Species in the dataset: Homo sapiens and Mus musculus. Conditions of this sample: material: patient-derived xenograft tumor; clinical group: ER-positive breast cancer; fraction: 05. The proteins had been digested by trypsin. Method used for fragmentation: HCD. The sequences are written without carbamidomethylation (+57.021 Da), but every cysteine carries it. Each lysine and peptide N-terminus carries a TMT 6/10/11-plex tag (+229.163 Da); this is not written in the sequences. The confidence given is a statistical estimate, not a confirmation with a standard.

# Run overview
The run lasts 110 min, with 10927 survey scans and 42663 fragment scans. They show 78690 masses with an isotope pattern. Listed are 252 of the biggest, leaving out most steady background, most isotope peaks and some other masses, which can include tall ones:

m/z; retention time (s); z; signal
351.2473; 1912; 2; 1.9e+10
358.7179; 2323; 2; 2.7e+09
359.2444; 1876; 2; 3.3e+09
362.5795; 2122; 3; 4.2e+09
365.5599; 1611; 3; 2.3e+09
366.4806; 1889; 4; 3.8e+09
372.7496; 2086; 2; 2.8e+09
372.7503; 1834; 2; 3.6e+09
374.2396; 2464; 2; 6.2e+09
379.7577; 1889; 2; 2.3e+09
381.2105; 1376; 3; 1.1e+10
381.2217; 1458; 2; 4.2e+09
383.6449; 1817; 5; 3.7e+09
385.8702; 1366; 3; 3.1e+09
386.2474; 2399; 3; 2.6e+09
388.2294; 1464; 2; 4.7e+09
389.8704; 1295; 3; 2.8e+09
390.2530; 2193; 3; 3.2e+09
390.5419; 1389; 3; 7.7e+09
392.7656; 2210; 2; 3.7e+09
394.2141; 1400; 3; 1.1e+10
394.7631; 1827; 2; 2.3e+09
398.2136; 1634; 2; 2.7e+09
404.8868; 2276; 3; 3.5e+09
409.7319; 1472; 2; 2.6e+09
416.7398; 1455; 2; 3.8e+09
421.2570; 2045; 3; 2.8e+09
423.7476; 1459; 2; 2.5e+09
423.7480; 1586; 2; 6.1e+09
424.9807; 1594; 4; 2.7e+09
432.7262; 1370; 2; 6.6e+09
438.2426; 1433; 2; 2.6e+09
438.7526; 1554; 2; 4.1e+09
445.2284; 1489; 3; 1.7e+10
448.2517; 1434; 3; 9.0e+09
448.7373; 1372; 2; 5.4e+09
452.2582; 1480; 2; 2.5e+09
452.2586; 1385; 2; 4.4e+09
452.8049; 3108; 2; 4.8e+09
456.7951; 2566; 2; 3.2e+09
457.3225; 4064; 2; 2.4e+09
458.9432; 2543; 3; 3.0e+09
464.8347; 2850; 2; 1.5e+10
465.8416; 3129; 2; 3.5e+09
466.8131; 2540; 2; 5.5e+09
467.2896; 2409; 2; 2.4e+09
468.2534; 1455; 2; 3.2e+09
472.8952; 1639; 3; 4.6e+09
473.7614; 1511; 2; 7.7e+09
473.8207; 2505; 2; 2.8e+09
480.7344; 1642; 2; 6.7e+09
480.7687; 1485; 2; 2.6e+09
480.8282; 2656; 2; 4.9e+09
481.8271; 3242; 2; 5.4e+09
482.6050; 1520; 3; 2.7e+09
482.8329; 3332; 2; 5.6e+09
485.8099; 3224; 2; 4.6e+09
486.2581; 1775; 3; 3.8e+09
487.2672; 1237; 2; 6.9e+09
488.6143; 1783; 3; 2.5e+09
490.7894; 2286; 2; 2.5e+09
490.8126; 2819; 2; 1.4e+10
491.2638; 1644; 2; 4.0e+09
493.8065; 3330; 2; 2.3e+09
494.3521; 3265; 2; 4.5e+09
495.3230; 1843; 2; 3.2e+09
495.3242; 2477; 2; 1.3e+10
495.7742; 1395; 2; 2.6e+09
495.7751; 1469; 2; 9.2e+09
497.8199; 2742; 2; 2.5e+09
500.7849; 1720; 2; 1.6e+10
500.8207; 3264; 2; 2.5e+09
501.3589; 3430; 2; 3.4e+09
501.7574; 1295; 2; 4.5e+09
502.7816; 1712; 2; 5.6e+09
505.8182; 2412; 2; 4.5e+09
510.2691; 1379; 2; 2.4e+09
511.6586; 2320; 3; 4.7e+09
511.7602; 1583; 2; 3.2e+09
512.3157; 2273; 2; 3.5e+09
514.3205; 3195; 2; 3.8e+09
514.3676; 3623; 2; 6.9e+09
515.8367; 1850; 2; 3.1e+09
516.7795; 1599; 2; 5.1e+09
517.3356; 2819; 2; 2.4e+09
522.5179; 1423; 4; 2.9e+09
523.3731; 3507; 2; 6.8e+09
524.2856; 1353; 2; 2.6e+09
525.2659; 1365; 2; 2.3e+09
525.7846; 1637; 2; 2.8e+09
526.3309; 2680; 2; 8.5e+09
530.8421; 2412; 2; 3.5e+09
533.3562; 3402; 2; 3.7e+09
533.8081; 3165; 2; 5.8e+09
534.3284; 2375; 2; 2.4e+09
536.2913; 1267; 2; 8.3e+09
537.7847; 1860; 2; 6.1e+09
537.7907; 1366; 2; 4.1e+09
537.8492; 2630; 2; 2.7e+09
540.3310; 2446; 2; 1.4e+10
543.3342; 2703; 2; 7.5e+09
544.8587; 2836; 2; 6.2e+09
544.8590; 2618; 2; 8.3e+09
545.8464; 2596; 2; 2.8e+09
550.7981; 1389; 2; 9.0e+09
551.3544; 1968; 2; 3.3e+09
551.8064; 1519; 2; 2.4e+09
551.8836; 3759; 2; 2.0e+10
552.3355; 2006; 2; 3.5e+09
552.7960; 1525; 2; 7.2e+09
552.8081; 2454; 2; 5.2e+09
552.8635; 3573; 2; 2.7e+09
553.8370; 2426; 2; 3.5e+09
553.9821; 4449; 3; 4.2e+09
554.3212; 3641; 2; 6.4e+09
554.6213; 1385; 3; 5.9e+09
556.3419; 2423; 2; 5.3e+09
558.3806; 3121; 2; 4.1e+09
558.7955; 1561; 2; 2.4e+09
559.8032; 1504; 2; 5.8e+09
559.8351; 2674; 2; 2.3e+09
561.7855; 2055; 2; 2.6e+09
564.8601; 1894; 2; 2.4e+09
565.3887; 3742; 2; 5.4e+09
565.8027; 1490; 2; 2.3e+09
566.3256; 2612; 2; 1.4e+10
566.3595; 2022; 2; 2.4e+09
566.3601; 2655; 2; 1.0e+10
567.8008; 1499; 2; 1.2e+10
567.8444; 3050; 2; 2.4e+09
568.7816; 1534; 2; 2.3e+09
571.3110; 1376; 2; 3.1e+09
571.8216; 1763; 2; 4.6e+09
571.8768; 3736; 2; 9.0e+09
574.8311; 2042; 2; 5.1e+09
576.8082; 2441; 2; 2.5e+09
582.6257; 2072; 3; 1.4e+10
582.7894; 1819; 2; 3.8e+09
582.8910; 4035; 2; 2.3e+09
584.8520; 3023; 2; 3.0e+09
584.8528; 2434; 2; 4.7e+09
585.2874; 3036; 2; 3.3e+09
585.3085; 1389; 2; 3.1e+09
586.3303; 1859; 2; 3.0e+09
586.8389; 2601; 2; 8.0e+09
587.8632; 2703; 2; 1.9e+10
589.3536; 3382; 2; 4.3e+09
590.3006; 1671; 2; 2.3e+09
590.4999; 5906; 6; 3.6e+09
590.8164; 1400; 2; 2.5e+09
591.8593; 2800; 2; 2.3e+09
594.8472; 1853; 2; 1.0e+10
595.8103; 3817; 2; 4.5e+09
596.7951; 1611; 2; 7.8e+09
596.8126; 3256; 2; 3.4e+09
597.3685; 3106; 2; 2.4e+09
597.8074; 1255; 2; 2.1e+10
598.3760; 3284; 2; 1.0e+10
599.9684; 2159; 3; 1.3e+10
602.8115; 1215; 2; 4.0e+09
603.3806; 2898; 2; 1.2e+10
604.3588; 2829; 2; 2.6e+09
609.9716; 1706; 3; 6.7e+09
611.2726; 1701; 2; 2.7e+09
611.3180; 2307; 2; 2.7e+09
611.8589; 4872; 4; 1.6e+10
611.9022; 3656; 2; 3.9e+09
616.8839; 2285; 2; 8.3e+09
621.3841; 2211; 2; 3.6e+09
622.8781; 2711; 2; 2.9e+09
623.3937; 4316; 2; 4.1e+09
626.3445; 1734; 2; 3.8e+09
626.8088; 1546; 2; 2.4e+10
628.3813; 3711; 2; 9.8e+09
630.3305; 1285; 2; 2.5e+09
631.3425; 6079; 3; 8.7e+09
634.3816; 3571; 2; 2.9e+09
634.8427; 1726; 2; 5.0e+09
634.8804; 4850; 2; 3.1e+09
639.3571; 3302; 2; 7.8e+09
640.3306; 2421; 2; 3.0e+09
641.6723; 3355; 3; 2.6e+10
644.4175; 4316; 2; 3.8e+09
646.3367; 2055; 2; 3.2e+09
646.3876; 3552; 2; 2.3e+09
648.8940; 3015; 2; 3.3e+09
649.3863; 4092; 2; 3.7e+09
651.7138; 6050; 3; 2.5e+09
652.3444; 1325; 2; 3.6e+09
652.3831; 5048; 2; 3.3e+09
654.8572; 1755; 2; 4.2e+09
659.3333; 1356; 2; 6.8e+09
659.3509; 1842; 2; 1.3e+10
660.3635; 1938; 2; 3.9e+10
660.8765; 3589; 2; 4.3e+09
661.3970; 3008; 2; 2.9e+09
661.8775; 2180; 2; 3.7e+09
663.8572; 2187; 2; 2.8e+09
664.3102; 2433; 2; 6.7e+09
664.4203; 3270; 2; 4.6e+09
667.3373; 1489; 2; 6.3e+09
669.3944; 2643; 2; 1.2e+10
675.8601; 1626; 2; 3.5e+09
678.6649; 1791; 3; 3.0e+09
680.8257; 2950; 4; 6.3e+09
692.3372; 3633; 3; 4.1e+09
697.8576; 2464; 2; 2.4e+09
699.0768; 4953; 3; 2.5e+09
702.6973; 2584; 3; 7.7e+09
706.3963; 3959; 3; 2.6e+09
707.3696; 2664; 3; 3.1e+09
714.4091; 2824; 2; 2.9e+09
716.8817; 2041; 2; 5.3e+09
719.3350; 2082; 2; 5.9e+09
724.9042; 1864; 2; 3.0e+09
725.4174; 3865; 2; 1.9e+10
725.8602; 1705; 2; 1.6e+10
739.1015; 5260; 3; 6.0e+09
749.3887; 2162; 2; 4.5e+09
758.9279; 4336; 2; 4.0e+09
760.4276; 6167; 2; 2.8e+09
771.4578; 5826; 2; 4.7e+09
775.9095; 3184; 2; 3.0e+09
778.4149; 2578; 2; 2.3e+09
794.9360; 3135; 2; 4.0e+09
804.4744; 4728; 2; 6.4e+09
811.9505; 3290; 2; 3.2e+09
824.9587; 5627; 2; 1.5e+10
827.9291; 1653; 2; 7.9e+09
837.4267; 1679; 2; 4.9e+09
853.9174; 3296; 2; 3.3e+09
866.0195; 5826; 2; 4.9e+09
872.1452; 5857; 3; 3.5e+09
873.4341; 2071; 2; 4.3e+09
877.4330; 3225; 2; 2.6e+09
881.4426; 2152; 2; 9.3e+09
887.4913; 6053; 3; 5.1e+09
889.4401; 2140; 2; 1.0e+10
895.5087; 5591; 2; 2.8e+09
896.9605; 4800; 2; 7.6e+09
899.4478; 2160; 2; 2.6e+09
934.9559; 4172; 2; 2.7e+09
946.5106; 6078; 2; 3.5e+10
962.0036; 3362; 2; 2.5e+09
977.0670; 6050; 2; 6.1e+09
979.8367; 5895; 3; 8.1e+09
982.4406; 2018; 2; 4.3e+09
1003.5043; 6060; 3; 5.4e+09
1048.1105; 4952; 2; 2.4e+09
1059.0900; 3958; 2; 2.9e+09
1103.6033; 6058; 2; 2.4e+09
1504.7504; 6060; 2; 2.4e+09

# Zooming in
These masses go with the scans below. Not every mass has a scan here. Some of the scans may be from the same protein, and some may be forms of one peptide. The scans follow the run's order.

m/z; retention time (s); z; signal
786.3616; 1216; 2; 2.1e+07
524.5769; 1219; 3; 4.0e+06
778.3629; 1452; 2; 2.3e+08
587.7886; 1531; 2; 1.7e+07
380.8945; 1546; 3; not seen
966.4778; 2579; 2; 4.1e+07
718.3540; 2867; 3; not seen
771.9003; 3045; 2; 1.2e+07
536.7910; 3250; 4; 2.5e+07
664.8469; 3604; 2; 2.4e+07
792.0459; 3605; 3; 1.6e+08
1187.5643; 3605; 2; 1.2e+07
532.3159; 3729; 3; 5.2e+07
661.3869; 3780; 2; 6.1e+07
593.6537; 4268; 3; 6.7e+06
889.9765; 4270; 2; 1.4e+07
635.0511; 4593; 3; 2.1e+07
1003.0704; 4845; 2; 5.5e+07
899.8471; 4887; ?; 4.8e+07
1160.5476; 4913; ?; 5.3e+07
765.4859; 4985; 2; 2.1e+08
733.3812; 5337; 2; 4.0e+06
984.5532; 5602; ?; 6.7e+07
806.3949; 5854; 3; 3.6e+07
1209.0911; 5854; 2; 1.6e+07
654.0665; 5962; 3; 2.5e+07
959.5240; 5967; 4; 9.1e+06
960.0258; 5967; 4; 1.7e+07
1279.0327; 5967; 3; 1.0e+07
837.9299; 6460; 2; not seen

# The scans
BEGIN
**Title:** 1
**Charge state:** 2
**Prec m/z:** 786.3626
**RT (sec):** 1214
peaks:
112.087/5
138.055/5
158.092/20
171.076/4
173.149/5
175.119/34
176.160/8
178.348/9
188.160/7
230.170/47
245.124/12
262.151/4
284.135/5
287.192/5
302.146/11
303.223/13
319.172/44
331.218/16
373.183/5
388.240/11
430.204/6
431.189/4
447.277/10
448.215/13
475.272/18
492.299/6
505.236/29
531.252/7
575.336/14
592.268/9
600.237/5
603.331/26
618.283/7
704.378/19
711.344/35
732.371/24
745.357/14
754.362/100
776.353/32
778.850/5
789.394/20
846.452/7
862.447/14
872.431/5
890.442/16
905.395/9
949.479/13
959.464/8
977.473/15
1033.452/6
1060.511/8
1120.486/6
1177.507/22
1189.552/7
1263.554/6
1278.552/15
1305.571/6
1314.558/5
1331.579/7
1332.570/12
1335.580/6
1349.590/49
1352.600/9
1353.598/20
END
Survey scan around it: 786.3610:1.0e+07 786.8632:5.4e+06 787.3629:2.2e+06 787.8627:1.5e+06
Explained peaks: [(112.087, "imm(R-17)"), (158.092, "y(1)-17"), (175.119, "y(1)"), (230.170, "tag ion"), (245.124, "y(2)-17"), (262.151, "y(2)"), (302.146, "y(3)-17"), (303.223, "a(1)"), (319.172, "y(3)"), (331.218, "b(1)"), (388.240, "b(2)"), (430.204, "y(4)-18"), (431.189, "y(4)-17"), (447.277, "a(3)"), (448.215, "y(4)"), (475.272, "b(3)"), (531.252, "y(5)-64"), (575.336, "a(4)"), (603.331, "b(4)"), (618.283, "y(6)-64"), (704.378, "a(5)"), (732.371, "b(5)"), (754.362, "precursor-64^2"), (776.353, "y(8)-64"), (789.394, "b(6)"), (862.447, "a(7)"), (872.431, "b(7)-18"), (890.442, "b(7)"), (905.395, "y(9)-64"), (949.479, "a(8)"), (959.464, "b(8)-18"), (977.473, "b(8)"), (1033.452, "y(10)-64"), (1060.511, "b(9)-64"), (1120.486, "y(11)-64"), (1177.507, "y(12)-64"), (1189.552, "b(10)-64")]
Rank 1: TGSQEGTSM[Oxidation]EGSR, 99%
From: Protein HID1 (HID1, Q8IV36)

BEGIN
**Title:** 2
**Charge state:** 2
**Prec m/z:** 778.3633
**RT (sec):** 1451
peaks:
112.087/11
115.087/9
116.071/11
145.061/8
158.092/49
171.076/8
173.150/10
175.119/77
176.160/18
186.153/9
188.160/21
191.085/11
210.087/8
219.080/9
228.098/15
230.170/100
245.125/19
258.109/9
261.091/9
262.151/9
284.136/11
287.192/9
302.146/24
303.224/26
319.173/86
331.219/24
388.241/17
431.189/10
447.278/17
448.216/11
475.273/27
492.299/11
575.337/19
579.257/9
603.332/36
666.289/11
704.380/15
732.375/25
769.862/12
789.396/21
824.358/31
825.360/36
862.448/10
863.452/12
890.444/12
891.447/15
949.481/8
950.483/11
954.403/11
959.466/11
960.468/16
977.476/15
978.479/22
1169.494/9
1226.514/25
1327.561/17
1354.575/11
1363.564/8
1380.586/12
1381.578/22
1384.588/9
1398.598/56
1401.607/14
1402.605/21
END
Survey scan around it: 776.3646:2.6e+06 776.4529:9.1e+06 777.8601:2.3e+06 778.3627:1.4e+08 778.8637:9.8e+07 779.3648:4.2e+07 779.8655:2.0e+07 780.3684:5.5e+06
Against scan 1, this peptide measures about 16.00 Da lighter. The peaks in common include that scan's b(5), b(6), b(7), b(8), y(1), y(2), y(3) and y(4).
Explained peaks: [(112.087, "imm(R-17)"), (145.061, "int(GS)"), (158.092, "y(1)-17"), (175.119, "y(1)"), (191.085, "int(SM-28)"), (219.080, "int(SM)"), (230.170, "tag ion"), (245.125, "y(2)-17"), (258.109, "int(QE)"), (261.091, "int(ME)"), (262.151, "y(2)"), (302.146, "y(3)-17"), (303.224, "a(1)"), (319.173, "y(3)"), (331.219, "b(1)"), (388.241, "b(2)"), (431.189, "y(4)-17"), (447.278, "a(3)"), (448.216, "y(4)"), (475.273, "b(3)"), (575.337, "a(4)"), (579.257, "y(5)"), (603.332, "b(4)"), (666.289, "y(6)"), (704.380, "a(5)"), (732.375, "b(5)"), (789.396, "b(6)"), (824.358, "y(8)"), (862.448, "a(7)"), (890.444, "b(7)"), (949.481, "a(8)"), (959.466, "b(8)-18"), (977.476, "b(8)")]
Rank 1: TGSQEGTSMEGSR, 99%
From: Protein HID1 (HID1, Q8IV36)

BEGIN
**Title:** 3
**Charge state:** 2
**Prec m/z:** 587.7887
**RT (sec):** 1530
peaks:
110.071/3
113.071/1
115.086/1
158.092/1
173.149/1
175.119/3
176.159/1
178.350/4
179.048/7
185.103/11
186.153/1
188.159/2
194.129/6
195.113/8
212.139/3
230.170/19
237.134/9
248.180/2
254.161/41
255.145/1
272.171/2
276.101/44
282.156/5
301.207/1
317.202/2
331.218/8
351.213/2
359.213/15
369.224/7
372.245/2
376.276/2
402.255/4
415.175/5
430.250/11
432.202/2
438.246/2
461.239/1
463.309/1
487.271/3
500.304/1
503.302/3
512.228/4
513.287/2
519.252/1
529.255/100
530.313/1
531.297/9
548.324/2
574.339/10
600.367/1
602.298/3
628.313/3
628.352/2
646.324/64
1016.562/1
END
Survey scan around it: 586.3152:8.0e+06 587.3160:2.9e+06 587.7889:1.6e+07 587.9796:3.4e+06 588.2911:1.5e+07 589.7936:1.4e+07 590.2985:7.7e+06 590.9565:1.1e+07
Explained peaks: [(179.048, "y(1)"), (230.170, "tag ion"), (254.161, "int(PR)"), (276.101, "y(2)"), (331.218, "a(1)"), (351.213, "int(PRP)"), (359.213, "b(1)"), (402.255, "a(2)"), (415.175, "y(3)-17"), (430.250, "b(2)"), (432.202, "y(3)"), (503.302, "a(3)"), (512.228, "y(4)-17"), (513.287, "b(3)-18"), (529.255, "y(4)"), (531.297, "b(3)"), (628.313, "b(4)-18"), (646.324, "b(4)")]
Rank 1: EATDPRPC, 99%
From: F-actin-capping protein subunit alpha-2 (CAPZA2, P47755)

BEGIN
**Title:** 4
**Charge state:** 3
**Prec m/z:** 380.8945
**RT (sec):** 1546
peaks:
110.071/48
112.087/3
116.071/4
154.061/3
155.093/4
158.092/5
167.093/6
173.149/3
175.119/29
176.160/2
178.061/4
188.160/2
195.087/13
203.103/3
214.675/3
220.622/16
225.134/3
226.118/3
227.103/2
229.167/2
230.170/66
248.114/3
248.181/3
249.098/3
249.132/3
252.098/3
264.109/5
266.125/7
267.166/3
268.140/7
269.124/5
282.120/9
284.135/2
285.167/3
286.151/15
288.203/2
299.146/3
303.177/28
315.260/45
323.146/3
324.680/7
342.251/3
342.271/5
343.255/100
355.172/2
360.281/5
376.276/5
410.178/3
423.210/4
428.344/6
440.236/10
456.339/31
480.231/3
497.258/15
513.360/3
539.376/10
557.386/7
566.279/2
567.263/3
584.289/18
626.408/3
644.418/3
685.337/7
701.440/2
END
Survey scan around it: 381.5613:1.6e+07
Explained peaks: [(110.071, "imm(H)"), (112.087, "imm(R-17)"), (158.092, "y(1)-17"), (167.093, "int(GH-28)"), (175.119, "y(1)"), (195.087, "int(GH)"), (220.622, "y(3)^2"), (230.170, "tag ion"), (249.132, "y(4)^2"), (264.109, "int(SGH-18)"), (266.125, "int(HQ)"), (282.120, "int(SGH)"), (284.135, "y(5)-17^2"), (285.167, "y(2)-18"), (286.151, "y(2)-17"), (303.177, "y(2)"), (315.260, "a(1)"), (323.146, "int(GHQ)"), (343.255, "b(1)"), (410.178, "int(SGHQ)"), (423.210, "y(3)-17"), (428.344, "a(2)"), (440.236, "y(3)"), (456.339, "b(2)"), (480.231, "y(4)-17"), (497.258, "y(4)"), (539.376, "b(3)-18"), (557.386, "b(3)"), (566.279, "y(5)-18"), (567.263, "y(5)-17"), (584.289, "y(5)"), (626.408, "b(4)-18"), (644.418, "b(4)"), (685.337, "y(6)"), (701.440, "b(5)")]
Rank 1: IITSGHQR, 99%
From: Protein HID1 (HID1, Q8IV36)

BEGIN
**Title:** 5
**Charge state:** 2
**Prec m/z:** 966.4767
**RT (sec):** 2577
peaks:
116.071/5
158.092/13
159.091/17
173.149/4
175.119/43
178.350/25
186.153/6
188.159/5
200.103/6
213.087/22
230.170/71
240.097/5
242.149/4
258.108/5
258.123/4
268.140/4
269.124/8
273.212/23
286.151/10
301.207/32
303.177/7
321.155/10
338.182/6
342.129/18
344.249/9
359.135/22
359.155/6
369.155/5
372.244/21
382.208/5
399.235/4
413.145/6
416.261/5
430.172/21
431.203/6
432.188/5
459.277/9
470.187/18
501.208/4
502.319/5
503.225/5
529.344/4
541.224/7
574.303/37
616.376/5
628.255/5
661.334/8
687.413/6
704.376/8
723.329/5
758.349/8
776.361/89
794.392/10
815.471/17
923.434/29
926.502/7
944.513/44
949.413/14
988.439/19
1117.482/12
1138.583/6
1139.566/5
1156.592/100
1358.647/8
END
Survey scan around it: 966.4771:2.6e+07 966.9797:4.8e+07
Explained peaks: [(158.092, "y(1)-17"), (175.119, "y(1)"), (200.103, "int(QA)"), (213.087, "int(DP)"), (230.170, "tag ion"), (240.097, "int(EQ-18)"), (242.149, "int(LQ)"), (258.108, "int(EQ)"), (273.212, "a(1)"), (286.151, "y(2)-17"), (301.207, "b(1)"), (303.177, "y(2)"), (342.129, "int(PDE)"), (344.249, "a(2)"), (372.244, "b(2)"), (399.235, "y(3)-17"), (416.261, "y(3)"), (459.277, "b(3)"), (470.187, "int(PDEQ)"), (529.344, "y(4)"), (541.224, "int(PDEQA)"), (574.303, "b(4)"), (616.376, "y(5)"), (628.255, "int(PDEQAS)"), (661.334, "b(5)"), (687.413, "y(6)"), (758.349, "b(6)-18"), (776.361, "b(6)"), (815.471, "y(7)"), (926.502, "y(8)-18"), (944.513, "y(8)"), (988.439, "b(8)"), (1117.482, "b(9)"), (1138.583, "y(10)-18"), (1139.566, "y(10)-17"), (1156.592, "y(10)"), (1358.647, "y(12)")]
Rank 1: AASDSDPDEQASLLQR, 99%
From: Protein Shroom1 (SHROOM1, Q2M3G4)

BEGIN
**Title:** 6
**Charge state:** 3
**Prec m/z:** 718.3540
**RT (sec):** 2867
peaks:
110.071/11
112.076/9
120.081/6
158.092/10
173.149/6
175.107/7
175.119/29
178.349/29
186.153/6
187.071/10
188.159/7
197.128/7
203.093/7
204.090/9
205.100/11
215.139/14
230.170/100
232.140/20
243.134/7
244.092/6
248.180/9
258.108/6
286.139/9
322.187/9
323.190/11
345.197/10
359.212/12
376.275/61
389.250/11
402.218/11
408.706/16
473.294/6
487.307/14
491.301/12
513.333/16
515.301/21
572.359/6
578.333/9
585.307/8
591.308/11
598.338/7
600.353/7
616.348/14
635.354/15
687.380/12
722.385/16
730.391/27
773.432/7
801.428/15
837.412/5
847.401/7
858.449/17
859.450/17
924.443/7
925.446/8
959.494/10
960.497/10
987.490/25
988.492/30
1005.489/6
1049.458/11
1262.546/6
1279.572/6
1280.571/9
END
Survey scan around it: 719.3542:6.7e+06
Explained peaks: [(230.170, "tag ion"), (258.108, "int(AGE)"), (345.197, "b(1)"), (376.275, "y(1)"), (402.218, "b(2)"), (473.294, "y(2)-18"), (487.307, "a(3)"), (491.301, "y(2)"), (515.301, "b(3)"), (578.333, "y(3)"), (598.338, "b(4)-18"), (616.348, "b(4)"), (635.354, "y(4)"), (722.385, "y(5)"), (730.391, "b(5)"), (773.432, "a(6)"), (801.428, "b(6)"), (837.412, "y(6)"), (858.449, "b(7)"), (859.450, "b(7) 13C"), (924.443, "y(7)"), (925.446, "y(7) 13C"), (959.494, "a(8)"), (960.497, "a(8) 13C"), (987.490, "b(8)"), (988.492, "b(8) 13C")]
Rank 1: DGLTNAGELESDSGSDK, 99%
From: Polycomb complex protein BMI-1 (BMI1, P35226)

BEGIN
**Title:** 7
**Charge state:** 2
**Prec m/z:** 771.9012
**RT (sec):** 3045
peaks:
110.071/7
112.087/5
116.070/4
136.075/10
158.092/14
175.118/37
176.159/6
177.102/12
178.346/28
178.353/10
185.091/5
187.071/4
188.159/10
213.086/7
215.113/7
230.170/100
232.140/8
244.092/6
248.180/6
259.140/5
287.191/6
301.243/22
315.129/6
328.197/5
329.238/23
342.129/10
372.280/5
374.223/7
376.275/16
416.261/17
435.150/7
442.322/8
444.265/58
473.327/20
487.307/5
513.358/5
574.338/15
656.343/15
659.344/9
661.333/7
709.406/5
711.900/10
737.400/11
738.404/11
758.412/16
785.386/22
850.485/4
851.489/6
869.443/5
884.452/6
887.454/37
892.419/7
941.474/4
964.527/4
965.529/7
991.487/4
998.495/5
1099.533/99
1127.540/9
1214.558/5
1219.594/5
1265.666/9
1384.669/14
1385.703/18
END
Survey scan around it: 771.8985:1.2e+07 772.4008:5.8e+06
Explained peaks: [(112.087, "imm(R-17)"), (158.092, "y(1)-17"), (175.118, "y(1)"), (185.091, "int(N[Deamidated]P-28)"), (187.071, "int(GE)"), (213.086, "int(N[Deamidated]P)"), (215.113, "y(2)-17"), (230.170, "tag ion"), (232.140, "y(2)"), (244.092, "int(GGE)"), (301.243, "a(1)"), (315.129, "int(GGEA)"), (328.197, "y(3)-17"), (329.238, "b(1)"), (342.129, "int(PDE)"), (416.261, "y(4)"), (444.265, "b(2)"), (656.343, "b(4)"), (659.344, "y(7)"), (758.412, "y(8)"), (785.386, "b(5)"), (869.443, "y(9)-18"), (884.452, "b(6)"), (887.454, "y(9)"), (941.474, "b(7)"), (998.495, "b(8)"), (1099.533, "y(11)"), (1127.540, "b(9)"), (1214.558, "y(12)")]
Rank 1: VN[Deamidated]PDEVGGEALGR, 99%
From: Hemoglobin subunit beta-2 (Hbb-b2, P02089, Mus musculus) (or a close relative)

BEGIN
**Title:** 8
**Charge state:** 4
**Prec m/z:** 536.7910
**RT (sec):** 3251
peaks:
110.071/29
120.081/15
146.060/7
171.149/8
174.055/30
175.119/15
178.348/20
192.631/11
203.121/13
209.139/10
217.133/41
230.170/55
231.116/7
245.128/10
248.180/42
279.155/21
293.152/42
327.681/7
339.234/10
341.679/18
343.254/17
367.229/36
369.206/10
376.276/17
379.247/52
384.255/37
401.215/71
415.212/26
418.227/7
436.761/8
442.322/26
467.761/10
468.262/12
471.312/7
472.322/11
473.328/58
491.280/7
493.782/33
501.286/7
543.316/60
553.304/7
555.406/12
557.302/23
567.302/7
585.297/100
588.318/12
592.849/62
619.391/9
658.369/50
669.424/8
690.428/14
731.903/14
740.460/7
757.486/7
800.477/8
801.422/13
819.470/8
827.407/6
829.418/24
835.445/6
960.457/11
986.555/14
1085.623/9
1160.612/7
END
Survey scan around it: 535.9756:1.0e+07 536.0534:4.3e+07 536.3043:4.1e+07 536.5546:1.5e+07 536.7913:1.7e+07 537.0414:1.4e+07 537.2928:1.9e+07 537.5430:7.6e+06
Explained peaks: [(110.071, "imm(H)"), (120.081, "imm(F)"), (203.121, "int(MV-28)"), (217.133, "int(PF-28)"), (230.170, "tag ion"), (231.116, "int(MV)"), (245.128, "int(PF)"), (293.152, "b(2)^2"), (339.234, "a(1)"), (341.679, "b(3)^2"), (367.229, "b(1)"), (376.276, "y(1)"), (379.247, "y(5)^2"), (415.212, "b(4)^2"), (436.761, "y(6)^2"), (473.328, "y(2)"), (493.782, "y(7)^2"), (543.316, "y(8)^2"), (557.302, "a(2)"), (585.297, "b(2)"), (592.849, "y(9)^2"), (658.369, "y(10)^2"), (669.424, "y(4)-17"), (731.903, "y(11)^2"), (740.460, "y(5)-17"), (757.486, "y(5)"), (801.422, "a(4)"), (827.407, "b(12)-18^2"), (829.418, "b(4)"), (960.457, "b(5)"), (986.555, "y(7)"), (1085.623, "y(8)")]
Rank 1: HW[Dioxidation]PFMVVNDAGRPK, 90%
From: Heat shock cognate 71 kDa protein (HSPA8, P11142)

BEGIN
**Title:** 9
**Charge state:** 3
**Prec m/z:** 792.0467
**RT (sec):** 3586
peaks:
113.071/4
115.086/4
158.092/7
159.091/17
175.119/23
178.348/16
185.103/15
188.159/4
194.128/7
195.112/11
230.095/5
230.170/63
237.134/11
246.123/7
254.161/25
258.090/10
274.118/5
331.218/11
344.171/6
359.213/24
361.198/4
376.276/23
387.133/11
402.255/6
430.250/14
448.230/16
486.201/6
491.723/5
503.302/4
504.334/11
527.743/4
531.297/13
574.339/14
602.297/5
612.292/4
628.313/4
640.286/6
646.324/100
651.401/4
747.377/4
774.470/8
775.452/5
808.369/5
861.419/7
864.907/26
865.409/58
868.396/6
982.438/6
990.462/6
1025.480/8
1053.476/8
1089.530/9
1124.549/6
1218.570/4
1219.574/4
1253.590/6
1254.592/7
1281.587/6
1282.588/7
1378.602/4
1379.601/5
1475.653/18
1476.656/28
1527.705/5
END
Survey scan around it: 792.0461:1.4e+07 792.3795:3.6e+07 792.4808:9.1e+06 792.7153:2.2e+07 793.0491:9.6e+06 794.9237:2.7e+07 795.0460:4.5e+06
Compared with scan 3, the neutral mass is about 1199.56 Da heavier. Shared peaks include that scan's b(1), b(2), b(3) and b(4). Shifted by that mass: that scan's y(1) to 1378.602 (y(11) here), y(2) to 1475.653 (y(12) here).
Explained peaks: [(158.092, "y(1)-17"), (159.091, "imm(W)"), (175.119, "y(1)"), (230.095, "int(PC-28)"), (230.170, "tag ion"), (246.123, "int(SW-28)"), (254.161, "int(PR)"), (258.090, "int(PC)"), (274.118, "int(SW)"), (331.218, "a(1)"), (344.171, "y(2)-17"), (359.213, "b(1)"), (361.198, "y(2)"), (387.133, "int(PCE)"), (402.255, "a(2)"), (430.250, "b(2)"), (448.230, "y(3)"), (486.201, "int(PCEV)"), (503.302, "a(3)"), (531.297, "b(3)"), (628.313, "b(4)-18"), (640.286, "int(PRPCE)"), (646.324, "b(4)"), (747.377, "y(6)"), (861.419, "y(7)"), (864.907, "y(14)^2"), (990.462, "y(8)"), (1089.530, "y(9)"), (1218.570, "y(10)"), (1219.574, "y(10) 13C"), (1378.602, "y(11)"), (1379.601, "y(11) 13C"), (1475.653, "y(12)"), (1476.656, "y(12) 13C")]
Rank 1: EATDPRPCEVENAVESWR, 99%
From: F-actin-capping protein subunit alpha-2 (CAPZA2, P47755)

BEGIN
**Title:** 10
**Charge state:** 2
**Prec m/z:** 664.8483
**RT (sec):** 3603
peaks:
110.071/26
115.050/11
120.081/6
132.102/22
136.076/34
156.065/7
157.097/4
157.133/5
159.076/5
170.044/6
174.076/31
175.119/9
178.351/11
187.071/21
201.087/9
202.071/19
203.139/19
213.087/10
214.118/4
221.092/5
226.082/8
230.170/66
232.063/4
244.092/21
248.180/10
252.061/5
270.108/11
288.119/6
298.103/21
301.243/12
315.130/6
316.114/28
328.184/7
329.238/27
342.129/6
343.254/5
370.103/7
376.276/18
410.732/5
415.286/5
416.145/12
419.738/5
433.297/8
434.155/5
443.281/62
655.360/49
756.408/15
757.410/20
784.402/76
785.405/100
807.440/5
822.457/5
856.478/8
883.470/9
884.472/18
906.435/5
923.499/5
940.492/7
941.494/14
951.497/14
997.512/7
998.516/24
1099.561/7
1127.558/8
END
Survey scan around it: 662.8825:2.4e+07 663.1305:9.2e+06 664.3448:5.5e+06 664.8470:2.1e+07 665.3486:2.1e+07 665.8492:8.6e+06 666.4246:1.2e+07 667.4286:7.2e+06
Explained peaks: [(132.102, "y(1)"), (203.139, "y(2)"), (214.118, "int(VGG)"), (226.082, "int(GGE-18)"), (230.170, "tag ion"), (244.092, "int(GGE)"), (301.243, "a(1)"), (315.130, "int(GGEA)"), (329.238, "b(1)"), (342.129, "int(PDE)"), (415.286, "a(2)"), (443.281, "b(2)"), (655.360, "b(4)"), (756.408, "a(5)"), (784.402, "b(5)"), (883.470, "b(6)"), (940.492, "b(7)"), (997.512, "b(8)")]
Rank 1: VNPDEVGGEAL, 99%
From: Hemoglobin subunit beta-2 (Hbb-b2, P02089, Mus musculus) (or a close relative)

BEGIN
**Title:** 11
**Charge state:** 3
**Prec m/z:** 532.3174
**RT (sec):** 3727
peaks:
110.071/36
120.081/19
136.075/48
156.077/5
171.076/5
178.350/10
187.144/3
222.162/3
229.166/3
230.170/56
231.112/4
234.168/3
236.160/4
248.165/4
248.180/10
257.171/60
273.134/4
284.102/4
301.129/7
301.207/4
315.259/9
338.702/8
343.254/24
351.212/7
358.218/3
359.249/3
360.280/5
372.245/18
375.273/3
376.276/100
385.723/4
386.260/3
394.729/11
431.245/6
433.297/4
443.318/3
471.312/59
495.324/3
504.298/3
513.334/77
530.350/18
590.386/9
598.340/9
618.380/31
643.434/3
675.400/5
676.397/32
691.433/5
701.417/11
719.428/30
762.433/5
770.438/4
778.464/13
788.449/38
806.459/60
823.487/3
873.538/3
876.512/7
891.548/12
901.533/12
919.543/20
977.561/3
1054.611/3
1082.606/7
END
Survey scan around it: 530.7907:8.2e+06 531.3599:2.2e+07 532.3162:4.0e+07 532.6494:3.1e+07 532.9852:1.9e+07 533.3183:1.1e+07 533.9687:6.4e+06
Explained peaks: [(110.071, "imm(H)"), (120.081, "imm(F)"), (136.075, "imm(Y)"), (230.170, "tag ion"), (257.171, "y(2)^2"), (273.134, "int(YH-28)"), (301.129, "int(YH)"), (315.259, "a(1)"), (338.702, "y(3)^2"), (343.254, "b(1)"), (359.249, "y(1)-17"), (376.276, "y(1)"), (443.318, "a(2)"), (471.312, "b(2)"), (495.324, "y(2)-18"), (513.334, "y(2)"), (590.386, "a(3)"), (618.380, "b(3)"), (676.397, "y(3)"), (691.433, "a(4)"), (701.417, "b(4)-18"), (719.428, "b(4)"), (778.464, "a(5)"), (788.449, "b(5)-18"), (806.459, "b(5)"), (876.512, "y(5)"), (891.548, "a(6)"), (901.533, "b(6)-18"), (919.543, "b(6)"), (977.561, "y(6)"), (1054.611, "a(7)"), (1082.606, "b(7)")]
Rank 1: IQFTSLYHK, 99%
From: Forkhead box protein K1 (FOXK1, P85037)

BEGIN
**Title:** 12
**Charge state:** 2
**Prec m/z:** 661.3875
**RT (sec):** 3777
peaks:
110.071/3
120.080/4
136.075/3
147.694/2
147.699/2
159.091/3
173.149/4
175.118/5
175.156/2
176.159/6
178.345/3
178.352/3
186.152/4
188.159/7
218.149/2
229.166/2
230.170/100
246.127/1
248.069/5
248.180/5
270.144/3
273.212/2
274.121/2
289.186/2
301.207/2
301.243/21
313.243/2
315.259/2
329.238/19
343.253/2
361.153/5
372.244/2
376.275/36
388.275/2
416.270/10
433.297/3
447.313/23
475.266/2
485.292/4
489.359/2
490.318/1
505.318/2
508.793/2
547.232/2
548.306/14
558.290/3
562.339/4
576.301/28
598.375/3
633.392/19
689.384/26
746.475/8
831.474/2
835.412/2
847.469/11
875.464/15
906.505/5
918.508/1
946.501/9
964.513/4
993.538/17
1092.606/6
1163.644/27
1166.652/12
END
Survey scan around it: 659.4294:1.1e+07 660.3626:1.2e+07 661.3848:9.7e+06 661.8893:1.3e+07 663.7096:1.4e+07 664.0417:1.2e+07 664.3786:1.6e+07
Explained peaks: [(159.091, "imm(W)"), (230.170, "tag ion"), (246.127, "int(CL-28)"), (248.069, "int(SC)"), (274.121, "int(CL)"), (301.243, "a(1)"), (329.238, "b(1)"), (361.153, "int(SCL)"), (376.275, "y(1)"), (388.275, "a(2)"), (416.270, "b(2)"), (447.313, "y(2)"), (547.232, "int(SCLW)"), (548.306, "a(3)"), (558.290, "b(3)-18"), (576.301, "b(3)"), (633.392, "y(3)"), (689.384, "b(4)"), (746.475, "y(4)"), (847.469, "a(5)"), (875.464, "b(5)"), (906.505, "y(5)"), (918.508, "a(6)"), (946.501, "b(6)"), (993.538, "y(6)")]
Rank 1: VSCLWAK, 99%
From: Hemoglobin subunit beta-2 (Hbb-b2, P02089, Mus musculus) (or a close relative)

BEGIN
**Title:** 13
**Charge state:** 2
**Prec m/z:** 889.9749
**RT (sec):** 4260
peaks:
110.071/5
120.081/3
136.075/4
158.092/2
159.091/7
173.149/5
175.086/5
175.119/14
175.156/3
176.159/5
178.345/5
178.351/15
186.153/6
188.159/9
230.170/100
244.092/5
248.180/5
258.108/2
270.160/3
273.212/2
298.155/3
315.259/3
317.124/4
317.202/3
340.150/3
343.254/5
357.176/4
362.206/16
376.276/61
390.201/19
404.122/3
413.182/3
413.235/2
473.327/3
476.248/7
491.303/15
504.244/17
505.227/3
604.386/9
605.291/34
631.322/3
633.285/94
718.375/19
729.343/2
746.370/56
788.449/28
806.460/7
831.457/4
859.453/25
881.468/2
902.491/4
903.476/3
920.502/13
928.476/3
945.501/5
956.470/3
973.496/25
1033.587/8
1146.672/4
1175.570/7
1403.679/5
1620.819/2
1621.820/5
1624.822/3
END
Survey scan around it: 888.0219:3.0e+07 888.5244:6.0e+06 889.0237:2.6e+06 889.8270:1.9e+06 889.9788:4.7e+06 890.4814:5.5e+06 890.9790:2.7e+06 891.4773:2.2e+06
Explained peaks: [(159.091, "imm(W)"), (230.170, "tag ion"), (244.092, "int(NE)"), (317.124, "int(NW[Oxidation])"), (357.176, "int(NEI)"), (362.206, "a(1)"), (376.276, "y(1)"), (390.201, "b(1)"), (476.248, "a(2)"), (491.303, "y(2)"), (504.244, "b(2)"), (604.386, "y(3)"), (605.291, "a(3)"), (633.285, "b(3)"), (718.375, "a(4)"), (729.343, "b(4)-17"), (746.370, "b(4)"), (788.449, "y(4)-18"), (806.460, "y(4)"), (831.457, "a(5)"), (859.453, "b(5)"), (881.468, "precursor-17^2"), (902.491, "y(5)-18"), (903.476, "y(5)-17"), (920.502, "y(5)"), (945.501, "a(6)"), (956.470, "b(6)-17"), (973.496, "b(6)"), (1033.587, "y(6)"), (1146.672, "y(7)"), (1175.570, "b(7)"), (1403.679, "b(9)")]
Rank 1: CNEIINW[Oxidation]LDK, 90%
From: Heat shock cognate 71 kDa protein (HSPA8, P11142)

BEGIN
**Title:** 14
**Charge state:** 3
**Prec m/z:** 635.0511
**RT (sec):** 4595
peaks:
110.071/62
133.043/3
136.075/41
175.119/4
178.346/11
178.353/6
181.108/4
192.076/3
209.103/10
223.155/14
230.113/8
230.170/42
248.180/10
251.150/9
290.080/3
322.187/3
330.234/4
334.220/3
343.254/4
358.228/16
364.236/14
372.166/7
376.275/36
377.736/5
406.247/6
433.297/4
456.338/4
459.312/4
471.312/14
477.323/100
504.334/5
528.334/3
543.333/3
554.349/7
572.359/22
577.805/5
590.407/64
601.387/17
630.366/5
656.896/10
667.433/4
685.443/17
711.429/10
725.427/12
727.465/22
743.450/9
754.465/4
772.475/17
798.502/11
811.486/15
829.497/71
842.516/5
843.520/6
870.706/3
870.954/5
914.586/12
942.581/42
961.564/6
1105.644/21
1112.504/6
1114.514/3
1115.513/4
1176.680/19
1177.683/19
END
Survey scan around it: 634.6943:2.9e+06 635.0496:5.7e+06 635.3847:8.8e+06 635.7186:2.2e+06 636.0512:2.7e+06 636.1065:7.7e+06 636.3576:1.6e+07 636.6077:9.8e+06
Explained peaks: [(110.071, "imm(H)"), (136.075, "imm(Y)"), (181.108, "int(AH-28)"), (209.103, "int(AH)"), (223.155, "int(HI-28)"), (230.170, "tag ion"), (251.150, "int(HI)"), (322.187, "int(AHI)"), (330.234, "a(1)"), (358.228, "b(1)"), (364.236, "y(4)^2"), (372.166, "int(YAH)"), (376.275, "y(1)"), (459.312, "y(2)-18"), (471.312, "b(2)"), (477.323, "y(2)"), (554.349, "b(3)-18"), (572.359, "b(3)"), (590.407, "y(3)"), (667.433, "b(4)-18"), (685.443, "b(4)"), (727.465, "y(4)"), (754.465, "b(5)-18"), (772.475, "b(5)"), (798.502, "y(5)"), (811.486, "b(6)-18"), (829.497, "b(6)"), (914.586, "a(7)"), (942.581, "b(7)"), (961.564, "y(6)"), (1105.644, "b(8)"), (1176.680, "b(9)"), (1177.683, "b(9) 13C")]
Rank 1: QLTLSGIYAHITK, 99%
From: Forkhead box protein K1 (FOXK1, P85037)

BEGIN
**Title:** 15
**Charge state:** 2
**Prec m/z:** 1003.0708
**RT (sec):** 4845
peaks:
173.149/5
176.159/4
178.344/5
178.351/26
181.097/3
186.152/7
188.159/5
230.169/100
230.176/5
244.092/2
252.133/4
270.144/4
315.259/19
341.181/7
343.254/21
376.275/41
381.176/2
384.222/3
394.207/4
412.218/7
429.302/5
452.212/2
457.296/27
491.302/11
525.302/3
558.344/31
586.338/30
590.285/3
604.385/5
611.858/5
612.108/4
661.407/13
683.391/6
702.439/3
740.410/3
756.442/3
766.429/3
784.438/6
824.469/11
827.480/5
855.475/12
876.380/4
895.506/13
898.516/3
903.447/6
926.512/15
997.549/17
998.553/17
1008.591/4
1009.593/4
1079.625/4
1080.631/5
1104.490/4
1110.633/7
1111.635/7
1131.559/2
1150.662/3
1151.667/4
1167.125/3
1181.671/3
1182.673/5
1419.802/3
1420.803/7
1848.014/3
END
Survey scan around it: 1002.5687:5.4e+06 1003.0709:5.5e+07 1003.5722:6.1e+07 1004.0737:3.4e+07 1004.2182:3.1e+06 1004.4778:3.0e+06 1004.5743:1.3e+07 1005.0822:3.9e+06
Explained peaks: [(230.169, "tag ion"), (244.092, "int(NE)"), (252.133, "int(PTA-18)"), (270.144, "int(PTA)"), (315.259, "a(1)"), (341.181, "int(PTAA)"), (343.254, "b(1)"), (376.275, "y(1)"), (412.218, "int(PTAAA)"), (429.302, "a(2)"), (457.296, "b(2)"), (491.302, "y(2)"), (525.302, "int(PTAAAI)"), (558.344, "a(3)"), (586.338, "b(3)"), (604.385, "y(3)"), (661.407, "y(4)"), (683.391, "b(4)"), (756.442, "a(5)"), (766.429, "b(5)-18"), (784.438, "b(5)"), (824.469, "y(5)"), (827.480, "a(6)"), (855.475, "b(6)"), (895.506, "y(6)"), (898.516, "a(7)"), (926.512, "b(7)"), (997.549, "b(8)"), (998.553, "b(8) 13C"), (1008.591, "y(7)"), (1009.593, "y(7) 13C"), (1079.625, "y(8)"), (1080.631, "y(8) 13C"), (1110.633, "b(9)"), (1111.635, "b(9) 13C"), (1150.662, "y(9)"), (1151.667, "y(9) 13C"), (1181.671, "b(10)"), (1182.673, "b(10) 13C"), (1419.802, "y(12)")]
Rank 1: INEPTAAAIAYGLDK, 80%; INEPTAAALAYGLDK, 20%
I/L variants: identical fragment masses.
From: Heat shock cognate 71 kDa protein (HSPA8, P11142) (or a close relative)

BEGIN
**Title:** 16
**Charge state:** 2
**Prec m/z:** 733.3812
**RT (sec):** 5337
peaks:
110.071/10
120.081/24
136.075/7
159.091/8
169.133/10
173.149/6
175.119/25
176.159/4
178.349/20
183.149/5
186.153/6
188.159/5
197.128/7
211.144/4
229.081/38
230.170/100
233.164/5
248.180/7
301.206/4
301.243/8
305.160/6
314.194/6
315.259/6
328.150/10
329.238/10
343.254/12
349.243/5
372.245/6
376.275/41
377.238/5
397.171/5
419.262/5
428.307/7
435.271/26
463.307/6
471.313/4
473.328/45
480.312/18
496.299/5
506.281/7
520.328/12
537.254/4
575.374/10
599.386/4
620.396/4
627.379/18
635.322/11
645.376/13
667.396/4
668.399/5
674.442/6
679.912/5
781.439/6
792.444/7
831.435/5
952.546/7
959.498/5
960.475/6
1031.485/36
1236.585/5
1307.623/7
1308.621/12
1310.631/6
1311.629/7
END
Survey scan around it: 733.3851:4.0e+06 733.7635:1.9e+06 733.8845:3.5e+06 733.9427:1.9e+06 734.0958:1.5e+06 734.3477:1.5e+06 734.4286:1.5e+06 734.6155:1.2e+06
Explained peaks: [(120.081, "imm(F)"), (175.119, "y(1)"), (230.170, "tag ion"), (305.160, "y(2)-17"), (349.243, "a(1)"), (377.238, "b(1)"), (397.171, "int(LN[Ammonia-loss]AD)"), (435.271, "y(3)"), (506.281, "b(2)"), (635.322, "b(3)"), (831.435, "y(7)"), (960.475, "y(8)"), (1031.485, "b(7)")]
Rank 1: FEELN[Ammonia-loss]ADLFR, 45%
From: Heat shock cognate 71 kDa protein (HSPA8, P11142) (or a close relative), if the peptide is right

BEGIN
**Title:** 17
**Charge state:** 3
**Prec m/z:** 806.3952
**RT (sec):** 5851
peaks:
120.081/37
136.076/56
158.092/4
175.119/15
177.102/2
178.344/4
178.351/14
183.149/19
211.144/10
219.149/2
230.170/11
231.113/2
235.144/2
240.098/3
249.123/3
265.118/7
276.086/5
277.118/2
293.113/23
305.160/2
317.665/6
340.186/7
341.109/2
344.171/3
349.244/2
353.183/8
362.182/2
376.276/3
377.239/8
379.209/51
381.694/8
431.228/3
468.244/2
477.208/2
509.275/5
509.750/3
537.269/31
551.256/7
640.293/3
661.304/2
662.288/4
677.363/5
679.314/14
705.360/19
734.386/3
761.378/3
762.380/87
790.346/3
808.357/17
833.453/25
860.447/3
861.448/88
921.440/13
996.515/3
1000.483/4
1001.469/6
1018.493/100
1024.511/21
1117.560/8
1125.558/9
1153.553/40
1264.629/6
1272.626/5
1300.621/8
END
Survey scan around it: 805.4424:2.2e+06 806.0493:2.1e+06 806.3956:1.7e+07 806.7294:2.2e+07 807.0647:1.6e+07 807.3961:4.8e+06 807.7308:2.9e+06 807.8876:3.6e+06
Explained peaks: [(120.081, "imm(F)"), (136.076, "imm(Y)"), (158.092, "y(1)-17"), (175.119, "y(1)"), (183.149, "int(PL-28)"), (211.144, "int(PL)"), (230.170, "tag ion"), (249.123, "int(EF-28)"), (265.118, "int(YE-28)"), (277.118, "int(EF)"), (293.113, "int(YE)"), (305.160, "y(2)-17"), (340.186, "int(PLE)"), (349.244, "a(1)"), (362.182, "y(3)-17"), (377.239, "b(1)"), (379.209, "y(3)"), (468.244, "int(PLEQ)"), (477.208, "y(4)-17"), (509.275, "a(2)"), (509.750, "y(9)^2"), (537.269, "b(2)"), (551.256, "y(5)"), (640.293, "int(PLEQGD)"), (661.304, "y(6)-18"), (662.288, "y(6)-17"), (677.363, "a(4)"), (679.314, "y(6)"), (705.360, "b(4)"), (734.386, "a(5)"), (762.380, "b(5)"), (790.346, "y(7)-18"), (808.357, "y(7)"), (833.453, "a(6)"), (861.448, "b(6)"), (921.440, "y(8)"), (996.515, "a(7)"), (1000.483, "y(9)-18"), (1001.469, "y(9)-17"), (1018.493, "y(9)"), (1024.511, "b(7)"), (1117.560, "y(10)"), (1125.558, "a(8)"), (1153.553, "b(8)"), (1264.629, "y(11)"), (1272.626, "a(9)"), (1300.621, "b(9)")]
Rank 1: FCPAGVYEFVPLEQGDGFR, 99%
From: Electron transfer flavoprotein-ubiquinone oxidoreductase, mitochondrial (Etfdh, Q921G7, Mus musculus)

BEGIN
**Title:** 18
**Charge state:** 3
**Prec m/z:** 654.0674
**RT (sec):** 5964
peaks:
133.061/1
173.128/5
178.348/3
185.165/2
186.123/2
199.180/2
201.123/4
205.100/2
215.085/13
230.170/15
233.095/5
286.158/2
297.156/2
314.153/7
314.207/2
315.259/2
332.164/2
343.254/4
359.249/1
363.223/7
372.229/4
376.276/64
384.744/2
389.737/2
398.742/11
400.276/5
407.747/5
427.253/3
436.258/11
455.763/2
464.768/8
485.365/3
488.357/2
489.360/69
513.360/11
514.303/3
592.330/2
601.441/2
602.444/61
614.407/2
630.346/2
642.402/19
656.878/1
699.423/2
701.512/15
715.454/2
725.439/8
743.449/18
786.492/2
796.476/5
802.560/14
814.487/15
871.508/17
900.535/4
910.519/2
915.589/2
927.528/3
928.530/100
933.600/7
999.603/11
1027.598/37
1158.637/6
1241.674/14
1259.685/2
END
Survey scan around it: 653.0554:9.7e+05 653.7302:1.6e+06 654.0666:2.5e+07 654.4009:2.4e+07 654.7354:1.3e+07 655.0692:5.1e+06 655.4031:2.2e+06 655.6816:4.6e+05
Explained peaks: [(173.128, "int(TV-28)"), (201.123, "int(TV)"), (205.100, "int(MT-28)"), (215.085, "int(MT-18)"), (230.170, "tag ion"), (233.095, "int(MT)"), (314.153, "int(VMT-18)"), (314.207, "int(TVL)"), (315.259, "a(1)"), (332.164, "int(VMT)"), (343.254, "b(1)"), (359.249, "y(1)-17"), (376.276, "y(1)"), (400.276, "b(2)"), (485.365, "a(3)"), (489.360, "y(2)"), (513.360, "b(3)"), (602.444, "y(3)"), (614.407, "a(4)"), (642.402, "b(4)"), (701.512, "y(4)"), (715.454, "a(5)"), (725.439, "b(5)-18"), (743.449, "b(5)"), (786.492, "a(6)"), (796.476, "b(6)-18"), (802.560, "y(5)"), (814.487, "b(6)"), (871.508, "b(7)"), (900.535, "a(8)"), (910.519, "b(8)-18"), (915.589, "y(6)-18"), (928.530, "b(8)"), (933.600, "y(6)"), (999.603, "a(9)"), (1027.598, "b(9)"), (1158.637, "b(10)"), (1241.674, "b(11)-18"), (1259.685, "b(11)")]
Rank 1: LGIETAGGVMTVLIK, 70%; LGLETAGGVMTVLIK, 30%
I/L variants: identical fragment masses.
From: Heat shock cognate 71 kDa protein (HSPA8, P11142) (or a close relative)

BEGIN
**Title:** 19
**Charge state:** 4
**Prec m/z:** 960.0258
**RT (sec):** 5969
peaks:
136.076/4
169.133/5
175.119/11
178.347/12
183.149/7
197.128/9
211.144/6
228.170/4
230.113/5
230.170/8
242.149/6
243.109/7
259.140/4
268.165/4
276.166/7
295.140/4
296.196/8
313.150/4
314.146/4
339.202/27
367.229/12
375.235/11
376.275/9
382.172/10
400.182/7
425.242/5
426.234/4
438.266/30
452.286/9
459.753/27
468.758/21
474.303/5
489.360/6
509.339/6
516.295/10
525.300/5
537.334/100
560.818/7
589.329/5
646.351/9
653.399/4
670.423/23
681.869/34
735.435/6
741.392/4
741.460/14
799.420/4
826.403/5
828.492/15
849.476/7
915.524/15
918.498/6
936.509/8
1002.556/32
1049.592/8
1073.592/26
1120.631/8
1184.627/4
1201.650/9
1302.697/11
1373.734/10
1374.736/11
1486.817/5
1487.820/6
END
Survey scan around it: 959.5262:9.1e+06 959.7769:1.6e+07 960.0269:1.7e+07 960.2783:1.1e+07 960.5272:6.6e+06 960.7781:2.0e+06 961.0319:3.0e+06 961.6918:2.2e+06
Explained peaks: [(136.076, "imm(Y)"), (169.133, "int(VP-28)"), (175.119, "y(1)"), (183.149, "int(PL-28)"), (197.128, "int(VP)"), (211.144, "int(PL)"), (230.113, "int(TQ)"), (230.170, "tag ion"), (242.149, "int(LQ)"), (243.109, "int(AGN)"), (259.140, "y(2)-17"), (268.165, "int(AVP)"), (276.166, "y(2)"), (295.140, "int(PTN-18)"), (296.196, "int(PVV)"), (313.150, "int(PTN)"), (314.146, "int(AGNA)"), (339.202, "int(PLQ)"), (367.229, "b(1)"), (375.235, "y(3)"), (400.182, "int(PTNS)"), (425.242, "b(6)^2"), (426.234, "int(SPLQ)"), (438.266, "b(2)"), (452.286, "int(PLQL)"), (459.753, "b(7)-18^2"), (468.758, "b(7)^2"), (474.303, "y(4)"), (509.339, "a(3)"), (516.295, "b(8)-18^2"), (525.300, "b(8)^2"), (537.334, "b(3)"), (560.818, "b(9)^2"), (589.329, "b(10)^2"), (646.351, "b(11)^2"), (653.399, "y(6)-17"), (670.423, "y(6)"), (681.869, "b(12)^2"), (735.435, "b(5)"), (741.460, "y(7)"), (828.492, "y(8)"), (849.476, "b(6)"), (915.524, "y(9)"), (918.498, "b(7)-18"), (936.509, "b(7)"), (1002.556, "y(10)"), (1049.592, "b(8)"), (1073.592, "y(11)"), (1120.631, "b(9)"), (1184.627, "y(12)-17"), (1201.650, "y(12)"), (1302.697, "y(13)"), (1373.734, "y(14)"), (1374.736, "y(14) 13C"), (1486.817, "y(15)"), (1487.820, "y(15) 13C")]
Rank 1: HAVPTNSLAGNAYALTSPLQLLATQASSSAPVVVTR picked at isotope +2, 90%; HAVPTNSLAGNAYALTSPLQ[Deamidated]LLATQASSSAPVVVTR picked at isotope +1, 5%
The extra dalton could be deamidation or an isotope peak.
From: Forkhead box protein K1 (FOXK1, P85037)

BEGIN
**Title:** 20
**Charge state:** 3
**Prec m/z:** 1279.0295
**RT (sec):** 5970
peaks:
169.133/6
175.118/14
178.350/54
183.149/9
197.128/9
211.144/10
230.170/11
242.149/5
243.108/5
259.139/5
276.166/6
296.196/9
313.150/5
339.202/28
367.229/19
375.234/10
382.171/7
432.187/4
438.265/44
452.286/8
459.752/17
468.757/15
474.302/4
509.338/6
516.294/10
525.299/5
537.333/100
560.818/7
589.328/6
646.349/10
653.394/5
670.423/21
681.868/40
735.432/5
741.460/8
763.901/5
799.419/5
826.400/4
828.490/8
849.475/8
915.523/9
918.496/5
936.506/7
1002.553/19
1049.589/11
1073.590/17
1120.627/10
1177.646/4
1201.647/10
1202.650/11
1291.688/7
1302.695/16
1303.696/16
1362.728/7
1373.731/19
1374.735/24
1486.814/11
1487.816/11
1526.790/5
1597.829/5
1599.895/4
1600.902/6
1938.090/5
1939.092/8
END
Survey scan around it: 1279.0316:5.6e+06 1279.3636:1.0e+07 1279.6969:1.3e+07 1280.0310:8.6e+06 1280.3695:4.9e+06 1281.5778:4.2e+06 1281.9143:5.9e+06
Explained peaks: [(169.133, "int(VP-28)"), (175.118, "y(1)"), (183.149, "int(PL-28)"), (197.128, "int(VP)"), (211.144, "int(PL)"), (230.170, "tag ion"), (242.149, "int(LQ)"), (243.108, "int(AGN)"), (259.139, "y(2)-17"), (276.166, "y(2)"), (296.196, "int(PVV)"), (313.150, "int(PTN)"), (339.202, "int(PLQ)"), (367.229, "b(1)"), (375.234, "y(3)"), (438.265, "b(2)"), (452.286, "int(PLQL)"), (459.752, "b(7)-18^2"), (468.757, "b(7)^2"), (474.302, "y(4)"), (509.338, "a(3)"), (516.294, "b(8)-18^2"), (525.299, "b(8)^2"), (537.333, "b(3)"), (560.818, "b(9)^2"), (589.328, "b(10)^2"), (646.349, "b(11)^2"), (653.394, "y(6)-17"), (670.423, "y(6)"), (681.868, "b(12)^2"), (735.432, "b(5)"), (741.460, "y(7)"), (828.490, "y(8)"), (849.475, "b(6)"), (915.523, "y(9)"), (918.496, "b(7)-18"), (936.506, "b(7)"), (1002.553, "y(10)"), (1049.589, "b(8)"), (1073.590, "y(11)"), (1120.627, "b(9)"), (1177.646, "b(10)"), (1201.647, "y(12)"), (1202.650, "y(12) 13C"), (1291.688, "b(11)"), (1302.695, "y(13)"), (1303.696, "y(13) 13C"), (1362.728, "b(12)"), (1373.731, "y(14)"), (1374.735, "y(14) 13C"), (1486.814, "y(15)"), (1487.816, "y(15) 13C"), (1599.895, "y(16)"), (1600.902, "y(16) 13C"), (1938.090, "y(19)"), (1939.092, "y(19) 13C")]
Rank 1: HAVPTNSLAGNAYALTSPLQLLATQASSSAPVVVTR, 99%
From: Forkhead box protein K1 (FOXK1, P85037)

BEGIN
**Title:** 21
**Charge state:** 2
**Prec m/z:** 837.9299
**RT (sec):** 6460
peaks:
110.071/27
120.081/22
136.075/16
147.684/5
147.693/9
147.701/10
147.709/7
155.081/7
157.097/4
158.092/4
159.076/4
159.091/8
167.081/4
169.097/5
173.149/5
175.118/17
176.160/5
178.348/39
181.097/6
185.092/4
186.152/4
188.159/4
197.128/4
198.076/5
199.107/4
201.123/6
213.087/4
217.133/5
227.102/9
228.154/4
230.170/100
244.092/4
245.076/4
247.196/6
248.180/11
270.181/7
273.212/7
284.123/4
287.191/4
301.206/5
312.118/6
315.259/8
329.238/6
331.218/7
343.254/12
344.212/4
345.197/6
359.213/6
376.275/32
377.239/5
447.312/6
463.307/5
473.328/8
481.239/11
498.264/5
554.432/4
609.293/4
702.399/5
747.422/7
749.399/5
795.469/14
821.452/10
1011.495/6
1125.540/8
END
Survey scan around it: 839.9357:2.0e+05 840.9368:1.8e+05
Explained peaks: none made
Rank 1: unknown

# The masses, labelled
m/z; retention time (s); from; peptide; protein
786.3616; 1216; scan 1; TGSQEGTSM[Oxidation]EGSR; HID1
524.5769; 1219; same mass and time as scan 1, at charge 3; TGSQEGTSM[Oxidation]EGSR; HID1
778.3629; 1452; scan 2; TGSQEGTSMEGSR; HID1
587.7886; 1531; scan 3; EATDPRPC; CAPZA2
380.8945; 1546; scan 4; IITSGHQR; HID1
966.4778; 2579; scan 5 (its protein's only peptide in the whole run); AASDSDPDEQASLLQR; SHROOM1 (rests on one peptide)
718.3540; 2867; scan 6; DGLTNAGELESDSGSDK; BMI1
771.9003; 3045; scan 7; VN[Deamidated]PDEVGGEALGR; Hbb-b2 (or a close relative)
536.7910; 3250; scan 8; HW[Dioxidation]PFMVVNDAGRPK; HSPA8
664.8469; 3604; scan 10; VNPDEVGGEAL; Hbb-b2 (or a close relative)
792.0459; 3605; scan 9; EATDPRPCEVENAVESWR; CAPZA2
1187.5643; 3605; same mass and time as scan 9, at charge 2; EATDPRPCEVENAVESWR; CAPZA2
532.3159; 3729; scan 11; IQFTSLYHK; FOXK1
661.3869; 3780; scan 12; VSCLWAK; Hbb-b2 (or a close relative)
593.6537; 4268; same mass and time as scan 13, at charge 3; CNEIINW[Oxidation]LDK; HSPA8
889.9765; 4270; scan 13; CNEIINW[Oxidation]LDK; HSPA8
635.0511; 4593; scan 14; QLTLSGIYAHITK; FOXK1
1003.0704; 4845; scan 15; INEPTAAAIAYGLDK (I or L uncertain); HSPA8 (or a close relative)
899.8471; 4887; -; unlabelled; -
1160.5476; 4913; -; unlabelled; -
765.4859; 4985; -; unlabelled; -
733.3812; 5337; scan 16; FEELN[Ammonia-loss]ADLFR (only a guess); HSPA8 (or a close relative), if the peptide is right
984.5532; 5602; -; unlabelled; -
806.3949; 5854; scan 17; FCPAGVYEFVPLEQGDGFR; Etfdh
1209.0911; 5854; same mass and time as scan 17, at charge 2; FCPAGVYEFVPLEQGDGFR; Etfdh
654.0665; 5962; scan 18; LGIETAGGVMTVLIK (I or L uncertain); HSPA8 (or a close relative)
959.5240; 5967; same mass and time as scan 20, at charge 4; HAVPTNSLAGNAYALTSPLQLLATQASSSAPVVVTR; FOXK1
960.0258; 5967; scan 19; HAVPTNSLAGNAYALTSPLQLLATQASSSAPVVVTR picked at isotope +2; FOXK1
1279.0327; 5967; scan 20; HAVPTNSLAGNAYALTSPLQLLATQASSSAPVVVTR; FOXK1
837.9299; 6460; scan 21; unlabelled; -

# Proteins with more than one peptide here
- Scans 1, 2 and 4: 2 peptides of Protein HID1 (HID1, Q8IV36). These scans cover residues 469-476 and 591-603 of its 788 residues.
- Scans 3 and 9: 2 peptides of F-actin-capping protein subunit alpha-2 (CAPZA2, P47755). These scans cover residues 104-121 of its 286 residues.
- Scans 7, 10 and 12: 3 peptides of Hemoglobin subunit beta-2 (Hbb-b2, P02089, Mus musculus). These scans cover residues 12-31 of its 147 residues.
- Scans 8, 13, 15 and 18: 4 peptides of Heat shock cognate 71 kDa protein (HSPA8, P11142). These scans cover residues 89-102, 173-187, 401-415 and 574-583 of its 646 residues. 2 of the peptides could also come from a close relative. Scan 16 may belong here too.
- Scans 11, 14, 19 and 20: 3 peptides of Forkhead box protein K1 (FOXK1, P85037). These scans cover residues 199-207, 325-337 and 628-663 of its 733 residues.